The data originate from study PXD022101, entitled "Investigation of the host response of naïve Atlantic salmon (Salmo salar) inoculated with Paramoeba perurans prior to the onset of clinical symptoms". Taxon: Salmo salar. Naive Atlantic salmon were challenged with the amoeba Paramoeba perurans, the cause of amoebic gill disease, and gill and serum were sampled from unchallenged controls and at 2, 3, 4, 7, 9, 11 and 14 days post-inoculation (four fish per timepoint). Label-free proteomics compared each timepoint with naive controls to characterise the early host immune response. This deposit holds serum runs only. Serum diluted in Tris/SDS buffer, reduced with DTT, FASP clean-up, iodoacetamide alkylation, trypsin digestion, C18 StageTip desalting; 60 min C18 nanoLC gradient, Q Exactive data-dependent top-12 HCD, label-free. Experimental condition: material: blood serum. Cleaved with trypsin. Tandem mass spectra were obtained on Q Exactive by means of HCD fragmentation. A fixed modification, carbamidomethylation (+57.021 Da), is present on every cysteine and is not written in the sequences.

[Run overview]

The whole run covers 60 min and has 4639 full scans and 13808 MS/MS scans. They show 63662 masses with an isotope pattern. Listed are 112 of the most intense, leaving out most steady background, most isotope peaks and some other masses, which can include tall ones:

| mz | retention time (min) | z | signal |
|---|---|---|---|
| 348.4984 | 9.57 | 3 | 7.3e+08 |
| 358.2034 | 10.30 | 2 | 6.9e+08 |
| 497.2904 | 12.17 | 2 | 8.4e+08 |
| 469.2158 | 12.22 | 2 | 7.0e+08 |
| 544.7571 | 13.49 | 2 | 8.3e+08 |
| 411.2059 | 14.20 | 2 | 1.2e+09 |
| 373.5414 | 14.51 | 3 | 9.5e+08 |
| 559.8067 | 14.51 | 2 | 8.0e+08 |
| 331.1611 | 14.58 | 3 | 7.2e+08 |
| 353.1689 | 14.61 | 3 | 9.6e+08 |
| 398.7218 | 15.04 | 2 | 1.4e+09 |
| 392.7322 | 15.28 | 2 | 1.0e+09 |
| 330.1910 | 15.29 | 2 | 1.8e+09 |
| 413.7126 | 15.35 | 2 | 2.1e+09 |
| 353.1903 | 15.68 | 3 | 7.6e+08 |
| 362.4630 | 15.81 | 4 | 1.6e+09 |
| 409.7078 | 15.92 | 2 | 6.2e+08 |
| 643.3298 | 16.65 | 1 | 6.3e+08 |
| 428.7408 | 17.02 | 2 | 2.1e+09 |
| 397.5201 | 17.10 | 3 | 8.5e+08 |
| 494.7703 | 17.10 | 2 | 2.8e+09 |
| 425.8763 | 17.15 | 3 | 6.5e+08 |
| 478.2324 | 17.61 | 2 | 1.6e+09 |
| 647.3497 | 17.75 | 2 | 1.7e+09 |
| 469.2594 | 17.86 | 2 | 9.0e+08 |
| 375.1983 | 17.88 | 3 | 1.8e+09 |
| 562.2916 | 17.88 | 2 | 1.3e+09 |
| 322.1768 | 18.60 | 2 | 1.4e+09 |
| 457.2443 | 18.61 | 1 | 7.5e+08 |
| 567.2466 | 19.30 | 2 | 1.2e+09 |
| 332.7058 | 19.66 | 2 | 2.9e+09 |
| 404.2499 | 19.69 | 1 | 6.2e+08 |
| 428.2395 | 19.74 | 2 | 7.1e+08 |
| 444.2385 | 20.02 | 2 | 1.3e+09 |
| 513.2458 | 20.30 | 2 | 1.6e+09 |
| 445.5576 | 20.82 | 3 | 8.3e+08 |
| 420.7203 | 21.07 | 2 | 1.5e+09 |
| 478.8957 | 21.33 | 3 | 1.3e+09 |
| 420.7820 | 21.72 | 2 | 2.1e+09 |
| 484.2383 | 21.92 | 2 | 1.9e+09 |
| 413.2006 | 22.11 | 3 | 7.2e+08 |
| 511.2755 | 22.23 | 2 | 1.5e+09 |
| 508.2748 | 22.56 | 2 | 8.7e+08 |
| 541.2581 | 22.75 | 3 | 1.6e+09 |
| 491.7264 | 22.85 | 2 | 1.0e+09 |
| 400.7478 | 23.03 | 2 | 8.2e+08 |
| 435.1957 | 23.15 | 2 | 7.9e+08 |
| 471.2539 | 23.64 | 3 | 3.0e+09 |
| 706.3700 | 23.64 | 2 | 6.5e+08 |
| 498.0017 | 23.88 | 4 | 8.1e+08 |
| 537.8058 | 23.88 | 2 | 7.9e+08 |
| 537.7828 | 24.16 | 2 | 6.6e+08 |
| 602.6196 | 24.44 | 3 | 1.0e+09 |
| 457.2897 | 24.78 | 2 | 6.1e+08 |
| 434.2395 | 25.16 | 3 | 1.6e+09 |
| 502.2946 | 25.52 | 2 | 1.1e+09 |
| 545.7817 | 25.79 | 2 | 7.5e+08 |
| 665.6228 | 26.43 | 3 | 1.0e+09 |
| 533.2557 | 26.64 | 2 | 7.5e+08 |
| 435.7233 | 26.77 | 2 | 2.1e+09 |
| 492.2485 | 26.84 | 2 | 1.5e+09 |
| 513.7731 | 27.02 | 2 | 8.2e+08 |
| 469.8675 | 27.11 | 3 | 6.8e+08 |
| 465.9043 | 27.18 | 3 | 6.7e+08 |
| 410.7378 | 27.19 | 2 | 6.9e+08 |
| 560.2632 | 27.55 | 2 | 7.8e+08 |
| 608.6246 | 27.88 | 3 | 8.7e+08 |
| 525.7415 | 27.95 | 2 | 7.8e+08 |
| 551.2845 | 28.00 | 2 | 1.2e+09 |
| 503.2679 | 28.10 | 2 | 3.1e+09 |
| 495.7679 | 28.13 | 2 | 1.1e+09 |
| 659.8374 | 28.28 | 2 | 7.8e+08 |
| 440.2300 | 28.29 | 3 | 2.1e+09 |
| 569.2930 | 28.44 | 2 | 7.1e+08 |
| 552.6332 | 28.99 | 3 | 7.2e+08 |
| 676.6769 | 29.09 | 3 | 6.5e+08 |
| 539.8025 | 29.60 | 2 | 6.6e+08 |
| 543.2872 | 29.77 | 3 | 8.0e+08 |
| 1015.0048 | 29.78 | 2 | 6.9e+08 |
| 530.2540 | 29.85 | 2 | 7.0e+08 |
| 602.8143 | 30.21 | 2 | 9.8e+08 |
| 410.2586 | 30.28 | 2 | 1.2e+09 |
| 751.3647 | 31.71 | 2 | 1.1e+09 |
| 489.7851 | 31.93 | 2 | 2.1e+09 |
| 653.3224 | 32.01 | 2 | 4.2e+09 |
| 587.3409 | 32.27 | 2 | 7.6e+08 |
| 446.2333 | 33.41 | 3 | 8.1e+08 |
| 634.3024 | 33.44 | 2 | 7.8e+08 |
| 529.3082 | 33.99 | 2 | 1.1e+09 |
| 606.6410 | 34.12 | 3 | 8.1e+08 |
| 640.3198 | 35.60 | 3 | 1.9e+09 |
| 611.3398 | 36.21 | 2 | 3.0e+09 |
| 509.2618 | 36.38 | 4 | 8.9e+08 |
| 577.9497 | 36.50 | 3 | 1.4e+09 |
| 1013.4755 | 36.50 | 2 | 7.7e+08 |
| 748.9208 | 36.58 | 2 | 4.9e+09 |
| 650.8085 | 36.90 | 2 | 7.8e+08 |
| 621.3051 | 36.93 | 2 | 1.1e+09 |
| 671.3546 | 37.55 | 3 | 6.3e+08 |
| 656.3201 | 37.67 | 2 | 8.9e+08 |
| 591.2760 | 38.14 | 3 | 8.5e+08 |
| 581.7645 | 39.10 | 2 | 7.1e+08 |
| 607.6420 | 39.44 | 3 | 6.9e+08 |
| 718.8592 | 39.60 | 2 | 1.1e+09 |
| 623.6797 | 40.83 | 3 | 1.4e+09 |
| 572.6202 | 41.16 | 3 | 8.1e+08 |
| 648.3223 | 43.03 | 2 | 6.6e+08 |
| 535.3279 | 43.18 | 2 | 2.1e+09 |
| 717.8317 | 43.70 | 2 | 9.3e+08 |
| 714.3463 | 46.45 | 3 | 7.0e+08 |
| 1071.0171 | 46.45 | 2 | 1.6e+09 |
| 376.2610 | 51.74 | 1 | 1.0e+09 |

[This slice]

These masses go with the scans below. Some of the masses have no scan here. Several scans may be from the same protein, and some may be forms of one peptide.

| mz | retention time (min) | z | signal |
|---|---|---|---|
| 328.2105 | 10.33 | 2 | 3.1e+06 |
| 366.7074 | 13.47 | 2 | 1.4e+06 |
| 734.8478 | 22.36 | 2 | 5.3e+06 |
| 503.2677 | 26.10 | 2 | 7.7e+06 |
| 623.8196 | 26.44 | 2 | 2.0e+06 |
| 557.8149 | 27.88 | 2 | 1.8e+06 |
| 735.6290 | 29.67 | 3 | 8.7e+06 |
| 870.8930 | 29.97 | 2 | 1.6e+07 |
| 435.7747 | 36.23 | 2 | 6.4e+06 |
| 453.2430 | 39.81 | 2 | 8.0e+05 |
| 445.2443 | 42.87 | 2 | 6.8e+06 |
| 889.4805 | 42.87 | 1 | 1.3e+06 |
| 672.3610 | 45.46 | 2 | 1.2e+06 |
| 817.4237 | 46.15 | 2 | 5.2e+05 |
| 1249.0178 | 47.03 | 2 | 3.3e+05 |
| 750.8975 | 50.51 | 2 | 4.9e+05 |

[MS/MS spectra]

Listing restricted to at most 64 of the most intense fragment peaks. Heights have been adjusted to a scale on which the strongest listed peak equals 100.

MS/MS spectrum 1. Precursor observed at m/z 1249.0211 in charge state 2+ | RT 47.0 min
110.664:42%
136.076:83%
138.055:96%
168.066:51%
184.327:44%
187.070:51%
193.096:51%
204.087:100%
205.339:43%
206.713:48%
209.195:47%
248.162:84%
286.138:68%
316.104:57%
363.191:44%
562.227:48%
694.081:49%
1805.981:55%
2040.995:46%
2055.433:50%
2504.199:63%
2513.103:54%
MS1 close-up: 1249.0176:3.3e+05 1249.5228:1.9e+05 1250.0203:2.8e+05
Peptide: no confident match

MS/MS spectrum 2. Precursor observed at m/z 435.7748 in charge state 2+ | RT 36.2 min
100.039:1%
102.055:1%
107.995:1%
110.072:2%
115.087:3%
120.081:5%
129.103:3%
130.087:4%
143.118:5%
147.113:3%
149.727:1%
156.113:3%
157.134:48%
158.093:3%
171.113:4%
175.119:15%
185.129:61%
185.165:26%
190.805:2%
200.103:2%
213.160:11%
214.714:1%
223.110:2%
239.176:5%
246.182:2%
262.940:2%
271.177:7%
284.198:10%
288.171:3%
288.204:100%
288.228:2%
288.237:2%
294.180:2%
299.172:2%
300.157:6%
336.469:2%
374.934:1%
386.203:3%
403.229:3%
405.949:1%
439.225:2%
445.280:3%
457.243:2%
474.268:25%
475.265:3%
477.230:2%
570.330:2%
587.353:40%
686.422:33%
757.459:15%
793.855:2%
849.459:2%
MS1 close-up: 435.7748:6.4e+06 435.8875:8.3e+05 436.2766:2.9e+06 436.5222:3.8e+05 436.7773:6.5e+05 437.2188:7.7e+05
Peptide: LAVLADLR (99%)
Source protein: Phospholipid transfer protein-like (LOC106583677, A0A1S3P7R9)
Assignments:
100.039:1% ?
102.055:1% ?
107.995:1% ?
110.072:2% ?
115.087:3% ?
120.081:5% ?
129.103:3% ?
130.087:4% ?
143.118:5% int. AV-CO
147.113:3% ?
149.727:1% ?
156.113:3% ?
157.134:48% a2
158.093:3% y1-NH3
171.113:4% int. AV
175.119:15% y1
185.129:61% b2
185.165:26% int. VL-CO
190.805:2% ?
200.103:2% ?
213.160:11% int. VL
214.714:1% ?
223.110:2% ?
239.176:5% ?
246.182:2% ?
262.940:2% ?
271.177:7% y2-NH3
284.198:10% b3
288.171:3% ?
288.204:100% y2
288.228:2% ?
288.237:2% ?
294.180:2% y5++
299.172:2% ?
300.157:6% int. LAD
336.469:2% ?
374.934:1% ?
386.203:3% y3-NH3
403.229:3% y3
405.949:1% ?
439.225:2% ?
445.280:3% ?
457.243:2% y4-NH3
474.268:25% y4
475.265:3% ?
477.230:2% ?
570.330:2% y5-NH3
587.353:40% y5
686.422:33% y6
757.459:15% y7
793.855:2% ?
849.459:2% ?

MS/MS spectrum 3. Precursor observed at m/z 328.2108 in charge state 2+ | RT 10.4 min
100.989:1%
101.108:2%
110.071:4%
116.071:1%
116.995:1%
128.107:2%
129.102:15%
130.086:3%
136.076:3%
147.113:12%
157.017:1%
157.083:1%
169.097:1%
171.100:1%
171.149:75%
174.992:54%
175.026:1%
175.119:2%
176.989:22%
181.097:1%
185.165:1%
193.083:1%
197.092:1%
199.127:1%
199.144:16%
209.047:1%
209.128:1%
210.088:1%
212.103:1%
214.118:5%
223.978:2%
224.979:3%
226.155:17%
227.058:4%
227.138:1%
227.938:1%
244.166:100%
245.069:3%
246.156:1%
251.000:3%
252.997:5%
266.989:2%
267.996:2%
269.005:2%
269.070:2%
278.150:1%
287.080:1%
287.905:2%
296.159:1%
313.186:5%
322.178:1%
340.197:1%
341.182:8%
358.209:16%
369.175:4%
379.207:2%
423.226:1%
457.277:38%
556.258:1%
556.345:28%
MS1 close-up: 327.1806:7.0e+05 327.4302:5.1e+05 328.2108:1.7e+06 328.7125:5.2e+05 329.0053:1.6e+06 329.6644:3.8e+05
Peptide: unidentified

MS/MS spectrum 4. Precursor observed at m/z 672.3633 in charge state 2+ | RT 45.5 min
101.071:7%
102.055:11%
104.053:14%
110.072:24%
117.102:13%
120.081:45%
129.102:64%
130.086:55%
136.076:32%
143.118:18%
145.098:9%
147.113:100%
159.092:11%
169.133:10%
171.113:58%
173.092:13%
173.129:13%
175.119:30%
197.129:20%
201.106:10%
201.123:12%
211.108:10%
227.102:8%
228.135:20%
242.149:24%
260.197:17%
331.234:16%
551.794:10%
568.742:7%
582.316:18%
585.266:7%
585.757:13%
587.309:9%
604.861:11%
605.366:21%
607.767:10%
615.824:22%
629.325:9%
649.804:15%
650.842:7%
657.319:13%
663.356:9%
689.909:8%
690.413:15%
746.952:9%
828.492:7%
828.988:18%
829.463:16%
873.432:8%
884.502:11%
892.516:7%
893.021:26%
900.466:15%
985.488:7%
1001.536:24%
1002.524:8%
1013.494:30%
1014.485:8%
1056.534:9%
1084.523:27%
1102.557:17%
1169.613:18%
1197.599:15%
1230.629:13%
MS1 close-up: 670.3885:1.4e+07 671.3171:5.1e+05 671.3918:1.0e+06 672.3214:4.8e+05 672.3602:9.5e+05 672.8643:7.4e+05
Peptide: no peptide assigned

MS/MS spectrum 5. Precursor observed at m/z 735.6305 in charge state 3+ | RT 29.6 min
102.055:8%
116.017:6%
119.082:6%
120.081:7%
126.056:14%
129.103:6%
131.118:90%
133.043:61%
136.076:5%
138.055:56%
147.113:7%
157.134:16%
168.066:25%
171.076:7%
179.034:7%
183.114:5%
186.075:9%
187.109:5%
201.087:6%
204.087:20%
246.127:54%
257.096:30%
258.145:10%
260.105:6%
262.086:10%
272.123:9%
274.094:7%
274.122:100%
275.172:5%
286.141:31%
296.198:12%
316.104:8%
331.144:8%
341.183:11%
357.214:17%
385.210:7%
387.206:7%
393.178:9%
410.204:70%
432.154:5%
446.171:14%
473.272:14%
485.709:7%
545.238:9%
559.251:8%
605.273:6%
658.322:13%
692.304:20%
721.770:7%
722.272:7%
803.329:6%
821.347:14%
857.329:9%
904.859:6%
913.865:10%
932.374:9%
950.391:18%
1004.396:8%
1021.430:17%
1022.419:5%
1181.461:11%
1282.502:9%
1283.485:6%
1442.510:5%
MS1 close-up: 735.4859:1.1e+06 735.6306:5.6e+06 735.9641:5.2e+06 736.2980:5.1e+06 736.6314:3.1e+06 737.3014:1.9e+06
Peptide: unidentified

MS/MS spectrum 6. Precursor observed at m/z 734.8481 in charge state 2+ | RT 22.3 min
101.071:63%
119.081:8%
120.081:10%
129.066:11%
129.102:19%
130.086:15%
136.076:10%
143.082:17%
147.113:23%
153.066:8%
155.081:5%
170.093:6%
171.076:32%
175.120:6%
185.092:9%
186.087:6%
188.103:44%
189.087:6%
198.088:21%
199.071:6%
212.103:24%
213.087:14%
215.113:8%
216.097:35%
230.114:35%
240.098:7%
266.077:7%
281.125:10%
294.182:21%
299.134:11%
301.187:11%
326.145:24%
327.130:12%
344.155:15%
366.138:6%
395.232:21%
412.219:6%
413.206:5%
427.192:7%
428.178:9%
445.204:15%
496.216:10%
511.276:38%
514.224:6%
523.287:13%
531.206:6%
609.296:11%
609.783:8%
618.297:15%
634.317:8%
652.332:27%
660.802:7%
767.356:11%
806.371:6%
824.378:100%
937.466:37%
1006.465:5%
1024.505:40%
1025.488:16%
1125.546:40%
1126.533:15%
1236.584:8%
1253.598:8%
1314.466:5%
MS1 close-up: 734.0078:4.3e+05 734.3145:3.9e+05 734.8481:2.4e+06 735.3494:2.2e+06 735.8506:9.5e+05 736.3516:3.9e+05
Peptide: NTQTSIGDEQTFK (99%)
Source protein: MHC class I antigen (Sasa-ULA, A7KIK0)
Assignments:
101.071:63% Imm-Q
119.081:8% ?
120.081:10% Imm-F
129.066:11% ?
129.102:19% y1-H2O
130.086:15% y1-NH3
136.076:10% ?
143.082:17% ?
147.113:23% y1
153.066:8% ?
155.081:5% ?
170.093:6% ?
171.076:32% int. TS-H2O
175.120:6% ?
185.092:9% ?
186.087:6% ?
188.103:44% a2
189.087:6% int. TS
198.088:21% b2-H2O
199.071:6% b2-NH3
212.103:24% int. TQ-H2O
213.087:14% ?
215.113:8% ?
216.097:35% b2
230.114:35% int. TQ
240.098:7% ?
266.077:7% ?
281.125:10% ?
294.182:21% y2
299.134:11% ?
301.187:11% ?
326.145:24% b3-H2O
327.130:12% b3-NH3
344.155:15% b3
366.138:6% ?
395.232:21% y3
412.219:6% ?
413.206:5% ?
427.192:7% b4-H2O
428.178:9% b4-NH3
445.204:15% b4
496.216:10% ?
511.276:38% ?
514.224:6% b5-H2O
523.287:13% y4
531.206:6% ?
609.296:11% ?
609.783:8% ?
618.297:15% y11-H2O++
634.317:8% y5-H2O
652.332:27% y5
660.802:7% ?
767.356:11% y6
806.371:6% y7-H2O
824.378:100% y7
937.466:37% y8
1006.465:5% ?
1024.505:40% y9
1025.488:16% ?
1125.546:40% y10
1126.533:15% ?
1236.584:8% y11-NH3
1253.598:8% y11
1314.466:5% ?

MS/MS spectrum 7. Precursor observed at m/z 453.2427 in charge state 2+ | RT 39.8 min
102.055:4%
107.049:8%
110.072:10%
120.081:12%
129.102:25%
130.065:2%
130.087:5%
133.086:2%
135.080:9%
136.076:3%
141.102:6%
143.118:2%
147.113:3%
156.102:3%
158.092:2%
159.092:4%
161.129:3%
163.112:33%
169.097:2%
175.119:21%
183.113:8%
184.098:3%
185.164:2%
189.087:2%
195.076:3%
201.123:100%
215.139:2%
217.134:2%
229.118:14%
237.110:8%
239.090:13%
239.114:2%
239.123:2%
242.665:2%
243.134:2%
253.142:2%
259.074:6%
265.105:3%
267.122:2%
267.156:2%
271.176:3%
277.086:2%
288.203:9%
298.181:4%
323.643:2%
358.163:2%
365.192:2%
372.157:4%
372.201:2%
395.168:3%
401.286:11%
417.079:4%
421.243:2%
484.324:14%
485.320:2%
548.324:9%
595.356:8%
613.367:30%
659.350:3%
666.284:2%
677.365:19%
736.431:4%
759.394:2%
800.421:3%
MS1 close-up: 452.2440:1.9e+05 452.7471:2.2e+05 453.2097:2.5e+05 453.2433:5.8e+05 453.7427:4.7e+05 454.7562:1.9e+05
Peptide: DLEM[+15.9949]LLR (99%)
Source protein: Phospholipid transfer protein-like (LOC106583677, A0A1S3P7R9)
Assignments:
102.055:4% Imm-E
107.049:8% ?
110.072:10% ?
120.081:12% ?
129.102:25% ?
130.065:2% ?
130.087:5% ?
133.086:2% ?
135.080:9% ?
136.076:3% ?
141.102:6% ?
143.118:2% ?
147.113:3% ?
156.102:3% ?
158.092:2% y1-NH3
159.092:4% ?
161.129:3% ?
163.112:33% ?
169.097:2% ?
175.119:21% y1
183.113:8% ?
184.098:3% ?
185.164:2% ?
189.087:2% ?
195.076:3% ?
201.123:100% a2
215.139:2% int. LE-CO
217.134:2% ?
229.118:14% b2
237.110:8% ?
239.090:13% ?
239.114:2% ?
239.123:2% ?
242.665:2% ?
243.134:2% int. LE
253.142:2% ?
259.074:6% int. EM[+15.9949]-H2O
265.105:3% ?
267.122:2% ?
267.156:2% ?
271.176:3% y2-NH3
277.086:2% int. EM[+15.9949]
288.203:9% y2
298.181:4% ?
323.643:2% ?
358.163:2% b3
365.192:2% ?
372.157:4% ?
372.201:2% ?
395.168:3% ?
401.286:11% y3
417.079:4% ?
421.243:2% precursor-CH4SO++
484.324:14% y4-CH4SO
485.320:2% ?
548.324:9% y4
595.356:8% ?
613.367:30% y5-CH4SO
659.350:3% y5-H2O
666.284:2% ?
677.365:19% y5
736.431:4% ?
759.394:2% ?
800.421:3% ?

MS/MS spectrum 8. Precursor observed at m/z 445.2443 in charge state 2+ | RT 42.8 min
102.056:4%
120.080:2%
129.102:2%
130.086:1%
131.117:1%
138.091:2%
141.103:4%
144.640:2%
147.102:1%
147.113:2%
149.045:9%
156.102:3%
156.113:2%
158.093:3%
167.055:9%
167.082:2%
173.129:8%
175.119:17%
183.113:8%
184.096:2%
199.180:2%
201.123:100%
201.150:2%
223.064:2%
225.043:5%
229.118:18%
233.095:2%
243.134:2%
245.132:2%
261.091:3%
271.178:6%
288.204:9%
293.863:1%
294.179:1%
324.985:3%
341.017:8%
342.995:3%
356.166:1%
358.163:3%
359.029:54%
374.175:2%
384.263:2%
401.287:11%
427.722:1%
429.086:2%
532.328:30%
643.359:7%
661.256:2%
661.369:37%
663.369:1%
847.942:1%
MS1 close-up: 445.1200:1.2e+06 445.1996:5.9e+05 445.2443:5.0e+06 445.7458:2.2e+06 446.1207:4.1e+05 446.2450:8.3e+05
Relative to scan 7, the neutral mass is about 16.00 Da lighter. The peaks in common include that scan's b2, b3, y1, y2 and y3. Shifted by that mass: scan 7's y4 to 532.328, y5 to 661.369.
Peptide: DLEMLLR (99%)
Source protein: Phospholipid transfer protein-like (LOC106583677, A0A1S3P7R9)
Assignments:
102.056:4% Imm-E
120.080:2% ?
129.102:2% ?
130.086:1% ?
131.117:1% ?
138.091:2% ?
141.103:4% ?
144.640:2% ?
147.102:1% ?
147.113:2% ?
149.045:9% ?
156.102:3% ?
156.113:2% ?
158.093:3% y1-NH3
167.055:9% ?
167.082:2% ?
173.129:8% ?
175.119:17% y1
183.113:8% ?
184.096:2% ?
199.180:2% ?
201.123:100% a2
201.150:2% ?
223.064:2% ?
225.043:5% ?
229.118:18% b2
233.095:2% int. EM-CO
243.134:2% int. LE
245.132:2% int. ML
261.091:3% int. EM
271.178:6% y2-NH3
288.204:9% y2
293.863:1% ?
294.179:1% ?
324.985:3% ?
341.017:8% ?
342.995:3% ?
356.166:1% int. LEM-H2O
358.163:3% b3
359.029:54% ?
374.175:2% int. LEM
384.263:2% y3-NH3
401.287:11% y3
427.722:1% ?
429.086:2% ?
532.328:30% y4
643.359:7% y5-H2O
661.256:2% ?
661.369:37% y5
663.369:1% ?
847.942:1% ?

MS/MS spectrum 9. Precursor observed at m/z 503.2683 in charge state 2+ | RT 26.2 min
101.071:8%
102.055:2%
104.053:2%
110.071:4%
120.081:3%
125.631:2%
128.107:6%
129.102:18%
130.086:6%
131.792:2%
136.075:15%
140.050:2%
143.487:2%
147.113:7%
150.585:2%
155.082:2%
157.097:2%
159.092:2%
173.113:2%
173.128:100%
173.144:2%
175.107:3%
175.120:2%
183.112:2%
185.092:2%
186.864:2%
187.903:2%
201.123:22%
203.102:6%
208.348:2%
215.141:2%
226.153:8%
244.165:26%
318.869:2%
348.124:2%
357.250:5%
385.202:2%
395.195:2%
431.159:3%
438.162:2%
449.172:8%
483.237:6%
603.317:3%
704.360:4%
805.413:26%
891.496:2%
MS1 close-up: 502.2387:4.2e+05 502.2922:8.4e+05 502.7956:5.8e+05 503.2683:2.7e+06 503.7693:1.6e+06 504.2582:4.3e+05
Peptide: TVTTMDLPK (99%)
Source protein: Olfactomedin-4 (LOC106573648, A0A1S3MMF4)
Assignments:
101.071:8% ?
102.055:2% ?
104.053:2% Imm-M
110.071:4% ?
120.081:3% ?
125.631:2% ?
128.107:6% ?
129.102:18% y1-H2O
130.086:6% y1-NH3
131.792:2% ?
136.075:15% ?
140.050:2% ?
143.487:2% ?
147.113:7% y1
150.585:2% ?
155.082:2% ?
157.097:2% ?
159.092:2% ?
173.113:2% ?
173.128:100% a2
173.144:2% ?
175.107:3% int. TT-CO
175.120:2% ?
183.112:2% b2-H2O
185.092:2% int. TT-H2O
186.864:2% ?
187.903:2% ?
201.123:22% b2
203.102:6% int. TT
208.348:2% ?
215.141:2% ?
226.153:8% y2-H2O
244.165:26% y2
318.869:2% ?
348.124:2% int. TMD
357.250:5% y3
385.202:2% ?
395.195:2% ?
431.159:3% ?
438.162:2% ?
449.172:8% int. TTMD
483.237:6% ?
603.317:3% y5
704.360:4% y6
805.413:26% y7
891.496:2% ?

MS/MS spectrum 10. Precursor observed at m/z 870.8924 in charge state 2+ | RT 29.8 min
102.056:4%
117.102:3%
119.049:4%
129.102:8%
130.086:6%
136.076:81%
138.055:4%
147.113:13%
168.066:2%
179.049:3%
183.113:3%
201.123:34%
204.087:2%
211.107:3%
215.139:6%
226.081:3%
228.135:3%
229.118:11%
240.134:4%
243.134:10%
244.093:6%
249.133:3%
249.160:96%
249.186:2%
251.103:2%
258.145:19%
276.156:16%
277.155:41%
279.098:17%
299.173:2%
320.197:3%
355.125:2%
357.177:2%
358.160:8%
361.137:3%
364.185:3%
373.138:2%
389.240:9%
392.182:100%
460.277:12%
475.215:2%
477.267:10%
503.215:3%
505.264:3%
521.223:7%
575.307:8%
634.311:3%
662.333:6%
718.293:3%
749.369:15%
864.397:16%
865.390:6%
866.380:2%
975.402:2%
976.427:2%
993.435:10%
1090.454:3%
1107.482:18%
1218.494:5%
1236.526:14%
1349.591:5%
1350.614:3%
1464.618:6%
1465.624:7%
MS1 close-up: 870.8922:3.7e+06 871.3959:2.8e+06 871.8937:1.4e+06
Peptide: LYDIENEDSSDAIEK (75%); else something unlisted (25%)
Assignments:
102.056:4% Imm-E
117.102:3% ?
119.049:4% ?
129.102:8% y1-H2O
130.086:6% y1-NH3
136.076:81% Imm-Y
138.055:4% ?
147.113:13% y1
168.066:2% ?
179.049:3% ?
183.113:3% ?
201.123:34% int. DI-CO
204.087:2% ?
211.107:3% ?
215.139:6% int. IE-CO
226.081:3% int. EN-H2O
228.135:3% ?
229.118:11% int. DI
240.134:4% ?
243.134:10% int. IE
244.093:6% int. EN
249.133:3% ?
249.160:96% a2
249.186:2% ?
251.103:2% int. YD-CO
258.145:19% y2-H2O
276.156:16% y2
277.155:41% b2
279.098:17% int. YD
299.173:2% ?
320.197:3% ?
355.125:2% int. ENE-H2O
357.177:2% int. IEN
358.160:8% int. DIE
361.137:3% int. SSDA
364.185:3% a3
373.138:2% int. ENE
389.240:9% y3
392.182:100% b3
460.277:12% y4
475.215:2% ?
477.267:10% a4
503.215:3% ?
505.264:3% b4
521.223:7% int. YDIE
575.307:8% y5
634.311:3% b5
662.333:6% y6
718.293:3% ?
749.369:15% y7
864.397:16% y8
865.390:6% ?
866.380:2% ?
975.402:2% b8-NH3
976.427:2% ?
993.435:10% y9
1090.454:3% y10-NH3
1107.482:18% y10
1218.494:5% y11-H2O
1236.526:14% y11
1349.591:5% y12
1350.614:3% ?
1464.618:6% y13
1465.624:7% b13

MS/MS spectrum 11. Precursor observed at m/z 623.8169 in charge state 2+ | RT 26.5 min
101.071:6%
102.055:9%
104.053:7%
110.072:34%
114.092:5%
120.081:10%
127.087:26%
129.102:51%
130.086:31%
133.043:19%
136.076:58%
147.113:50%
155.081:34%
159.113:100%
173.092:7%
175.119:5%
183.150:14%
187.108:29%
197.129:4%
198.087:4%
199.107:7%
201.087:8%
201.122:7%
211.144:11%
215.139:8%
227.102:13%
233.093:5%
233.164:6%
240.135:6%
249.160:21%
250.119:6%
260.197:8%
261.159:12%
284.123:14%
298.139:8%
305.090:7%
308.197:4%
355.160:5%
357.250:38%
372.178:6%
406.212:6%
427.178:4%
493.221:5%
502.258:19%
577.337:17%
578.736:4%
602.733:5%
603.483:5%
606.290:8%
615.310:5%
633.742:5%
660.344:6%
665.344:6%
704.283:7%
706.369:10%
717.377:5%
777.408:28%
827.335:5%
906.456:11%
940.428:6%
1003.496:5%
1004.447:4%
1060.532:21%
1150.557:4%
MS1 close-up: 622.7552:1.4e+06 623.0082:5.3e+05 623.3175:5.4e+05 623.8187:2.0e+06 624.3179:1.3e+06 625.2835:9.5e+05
Peptide: no peptide assigned

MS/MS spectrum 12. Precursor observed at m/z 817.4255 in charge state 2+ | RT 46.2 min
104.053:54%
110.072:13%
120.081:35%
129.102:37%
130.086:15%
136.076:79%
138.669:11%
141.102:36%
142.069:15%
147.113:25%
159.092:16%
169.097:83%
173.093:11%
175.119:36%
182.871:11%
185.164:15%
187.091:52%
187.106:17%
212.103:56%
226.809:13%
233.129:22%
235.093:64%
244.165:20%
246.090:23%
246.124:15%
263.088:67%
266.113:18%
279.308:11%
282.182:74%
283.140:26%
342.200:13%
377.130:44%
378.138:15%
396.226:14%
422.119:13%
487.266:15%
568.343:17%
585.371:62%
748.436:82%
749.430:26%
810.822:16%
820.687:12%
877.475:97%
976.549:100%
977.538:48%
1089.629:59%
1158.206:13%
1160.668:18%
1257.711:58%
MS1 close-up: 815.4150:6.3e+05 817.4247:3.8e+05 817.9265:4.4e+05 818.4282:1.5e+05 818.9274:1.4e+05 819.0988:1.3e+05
Peptide: MMNPALVEYPISLR (99%)
Source protein: Phospholipid transfer protein-like (LOC106583677, A0A1S3P7R9)
Assignments:
104.053:54% Imm-M
110.072:13% ?
120.081:35% ?
129.102:37% ?
130.086:15% ?
136.076:79% Imm-Y
138.669:11% ?
141.102:36% int. PA-CO
142.069:15% ?
147.113:25% ?
159.092:16% ?
169.097:83% int. PA
173.093:11% ?
175.119:36% y1
182.871:11% ?
185.164:15% ?
187.091:52% ?
187.106:17% ?
212.103:56% int. NP
226.809:13% ?
233.129:22% ?
235.093:64% a2
244.165:20% ?
246.090:23% int. MN
246.124:15% ?
263.088:67% b2
266.113:18% ?
279.308:11% ?
282.182:74% int. PAL
283.140:26% int. NPA
342.200:13% int. LVE
377.130:44% b3
378.138:15% ?
396.226:14% int. NPAL
422.119:13% ?
487.266:15% ?
568.343:17% y5-NH3
585.371:62% y5
748.436:82% y6
749.430:26% ?
810.822:16% ?
820.687:12% ?
877.475:97% y7
976.549:100% y8
977.538:48% ?
1089.629:59% y9
1158.206:13% ?
1160.668:18% y10
1257.711:58% y11

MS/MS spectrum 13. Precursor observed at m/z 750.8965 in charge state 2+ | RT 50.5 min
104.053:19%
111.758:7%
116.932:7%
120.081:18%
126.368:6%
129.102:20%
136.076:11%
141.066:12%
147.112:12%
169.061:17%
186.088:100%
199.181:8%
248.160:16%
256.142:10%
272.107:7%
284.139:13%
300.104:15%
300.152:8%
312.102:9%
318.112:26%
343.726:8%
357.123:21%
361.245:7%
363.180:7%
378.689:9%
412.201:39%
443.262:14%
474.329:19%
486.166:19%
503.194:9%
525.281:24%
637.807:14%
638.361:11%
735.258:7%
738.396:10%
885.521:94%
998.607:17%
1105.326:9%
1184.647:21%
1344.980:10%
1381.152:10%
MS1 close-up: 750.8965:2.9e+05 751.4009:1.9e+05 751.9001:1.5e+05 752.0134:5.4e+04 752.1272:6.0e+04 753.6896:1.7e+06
Peptide: ANMGEIPWQLLTK (99%)
Source protein: Mannan-binding lectin serine protease 2 (LOC106597909, A0A1S3QWE3)
Assignments:
104.053:19% Imm-M
111.758:7% ?
116.932:7% ?
120.081:18% ?
126.368:6% ?
129.102:20% y1-H2O
136.076:11% ?
141.066:12% ?
147.112:12% y1
169.061:17% b2-NH3
186.088:100% b2
199.181:8% ?
248.160:16% y2
256.142:10% ?
272.107:7% ?
284.139:13% int. PW
300.104:15% b3-NH3
300.152:8% ?
312.102:9% ?
318.112:26% int. MGE
343.726:8% ?
357.123:21% b4-NH3
361.245:7% y3
363.180:7% ?
378.689:9% ?
412.201:39% int. PWQ
443.262:14% y7++
474.329:19% y4
486.166:19% b5-NH3
503.194:9% b5
525.281:24% int. IPWQ
637.807:14% ?
638.361:11% ?
735.258:7% ?
738.396:10% ?
885.521:94% y7
998.607:17% y8
1105.326:9% ?
1184.647:21% ?
1344.980:10% ?
1381.152:10% ?

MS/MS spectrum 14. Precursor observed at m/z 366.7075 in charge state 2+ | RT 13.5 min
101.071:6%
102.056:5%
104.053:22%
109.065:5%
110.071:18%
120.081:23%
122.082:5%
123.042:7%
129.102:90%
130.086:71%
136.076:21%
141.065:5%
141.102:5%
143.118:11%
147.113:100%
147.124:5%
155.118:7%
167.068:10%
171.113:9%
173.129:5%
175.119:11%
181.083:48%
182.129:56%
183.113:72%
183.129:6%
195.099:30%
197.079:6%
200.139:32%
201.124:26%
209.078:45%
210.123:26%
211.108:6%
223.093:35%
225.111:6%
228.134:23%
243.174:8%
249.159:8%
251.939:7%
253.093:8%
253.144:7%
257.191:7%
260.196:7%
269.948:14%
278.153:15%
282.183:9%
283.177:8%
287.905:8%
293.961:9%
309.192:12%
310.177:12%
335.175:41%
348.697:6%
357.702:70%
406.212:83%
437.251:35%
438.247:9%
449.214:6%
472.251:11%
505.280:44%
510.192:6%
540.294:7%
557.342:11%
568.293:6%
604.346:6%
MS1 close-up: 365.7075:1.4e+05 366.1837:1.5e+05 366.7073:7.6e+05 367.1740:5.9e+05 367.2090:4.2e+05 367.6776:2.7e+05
Peptide: QVVAGMK (99%)
Source protein: Cystatin (CYT, B5X6A6)
Assignments:
101.071:6% a1
102.056:5% ?
104.053:22% Imm-M
109.065:5% ?
110.071:18% ?
120.081:23% ?
122.082:5% ?
123.042:7% ?
129.102:90% y1-H2O
130.086:71% y1-NH3
136.076:21% ?
141.065:5% ?
141.102:5% ?
143.118:11% int. VA-CO
147.113:100% y1
147.124:5% ?
155.118:7% ?
167.068:10% ?
171.113:9% int. VA
173.129:5% ?
175.119:11% ?
181.083:48% ?
182.129:56% ?
183.113:72% ?
183.129:6% ?
195.099:30% ?
197.079:6% ?
200.139:32% a2
201.124:26% ?
209.078:45% ?
210.123:26% b2-H2O
211.108:6% b2-NH3
223.093:35% ?
225.111:6% ?
228.134:23% b2
243.174:8% ?
249.159:8% ?
251.939:7% ?
253.093:8% ?
253.144:7% y5++
257.191:7% ?
260.196:7% ?
269.948:14% ?
278.153:15% y2
282.183:9% ?
283.177:8% ?
287.905:8% ?
293.961:9% ?
309.192:12% b3-H2O
310.177:12% b3-NH3
335.175:41% y3
348.697:6% ?
357.702:70% precursor-H2O++
406.212:83% y4
437.251:35% b5-H2O
438.247:9% ?
449.214:6% ?
472.251:11% ?
505.280:44% y5
510.192:6% ?
540.294:7% ?
557.342:11% ?
568.293:6% b6-H2O
604.346:6% y6

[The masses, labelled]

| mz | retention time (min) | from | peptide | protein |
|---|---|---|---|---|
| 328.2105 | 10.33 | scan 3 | unknown | - |
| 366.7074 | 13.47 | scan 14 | QVVAGMK | CYT |
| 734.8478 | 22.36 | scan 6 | NTQTSIGDEQTFK | Sasa-ULA |
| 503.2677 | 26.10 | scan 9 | TVTTMDLPK | Olfactomedin-4 (A0A1S3MMF4) |
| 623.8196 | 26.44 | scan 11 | unknown | - |
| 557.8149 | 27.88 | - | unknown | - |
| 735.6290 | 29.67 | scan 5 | unknown | - |
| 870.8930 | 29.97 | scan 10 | LYDIENEDSSDAIEK (uncertain) | - |
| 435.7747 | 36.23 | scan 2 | LAVLADLR | Phospholipid transfer protein-like (A0A1S3P7R9) |
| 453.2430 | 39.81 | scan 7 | DLEM[+15.9949]LLR | Phospholipid transfer protein-like (A0A1S3P7R9) |
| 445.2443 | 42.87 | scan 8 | DLEMLLR | Phospholipid transfer protein-like (A0A1S3P7R9) |
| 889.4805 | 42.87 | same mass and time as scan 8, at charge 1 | DLEMLLR | Phospholipid transfer protein-like (A0A1S3P7R9) |
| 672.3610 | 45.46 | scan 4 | unknown | - |
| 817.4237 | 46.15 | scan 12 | MMNPALVEYPISLR | Phospholipid transfer protein-like (A0A1S3P7R9) |
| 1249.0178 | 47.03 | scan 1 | unknown | - |
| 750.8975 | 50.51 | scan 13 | ANMGEIPWQLLTK | Mannan-binding lectin serine protease 2 (A0A1S3QWE3) |

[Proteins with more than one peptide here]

- Scans 2, 7, 8 and 12: 3 peptides of Phospholipid transfer protein-like (LOC106583677, A0A1S3P7R9). These scans cover residues 300-306, 315-328 and 386-393 of its 486 residues.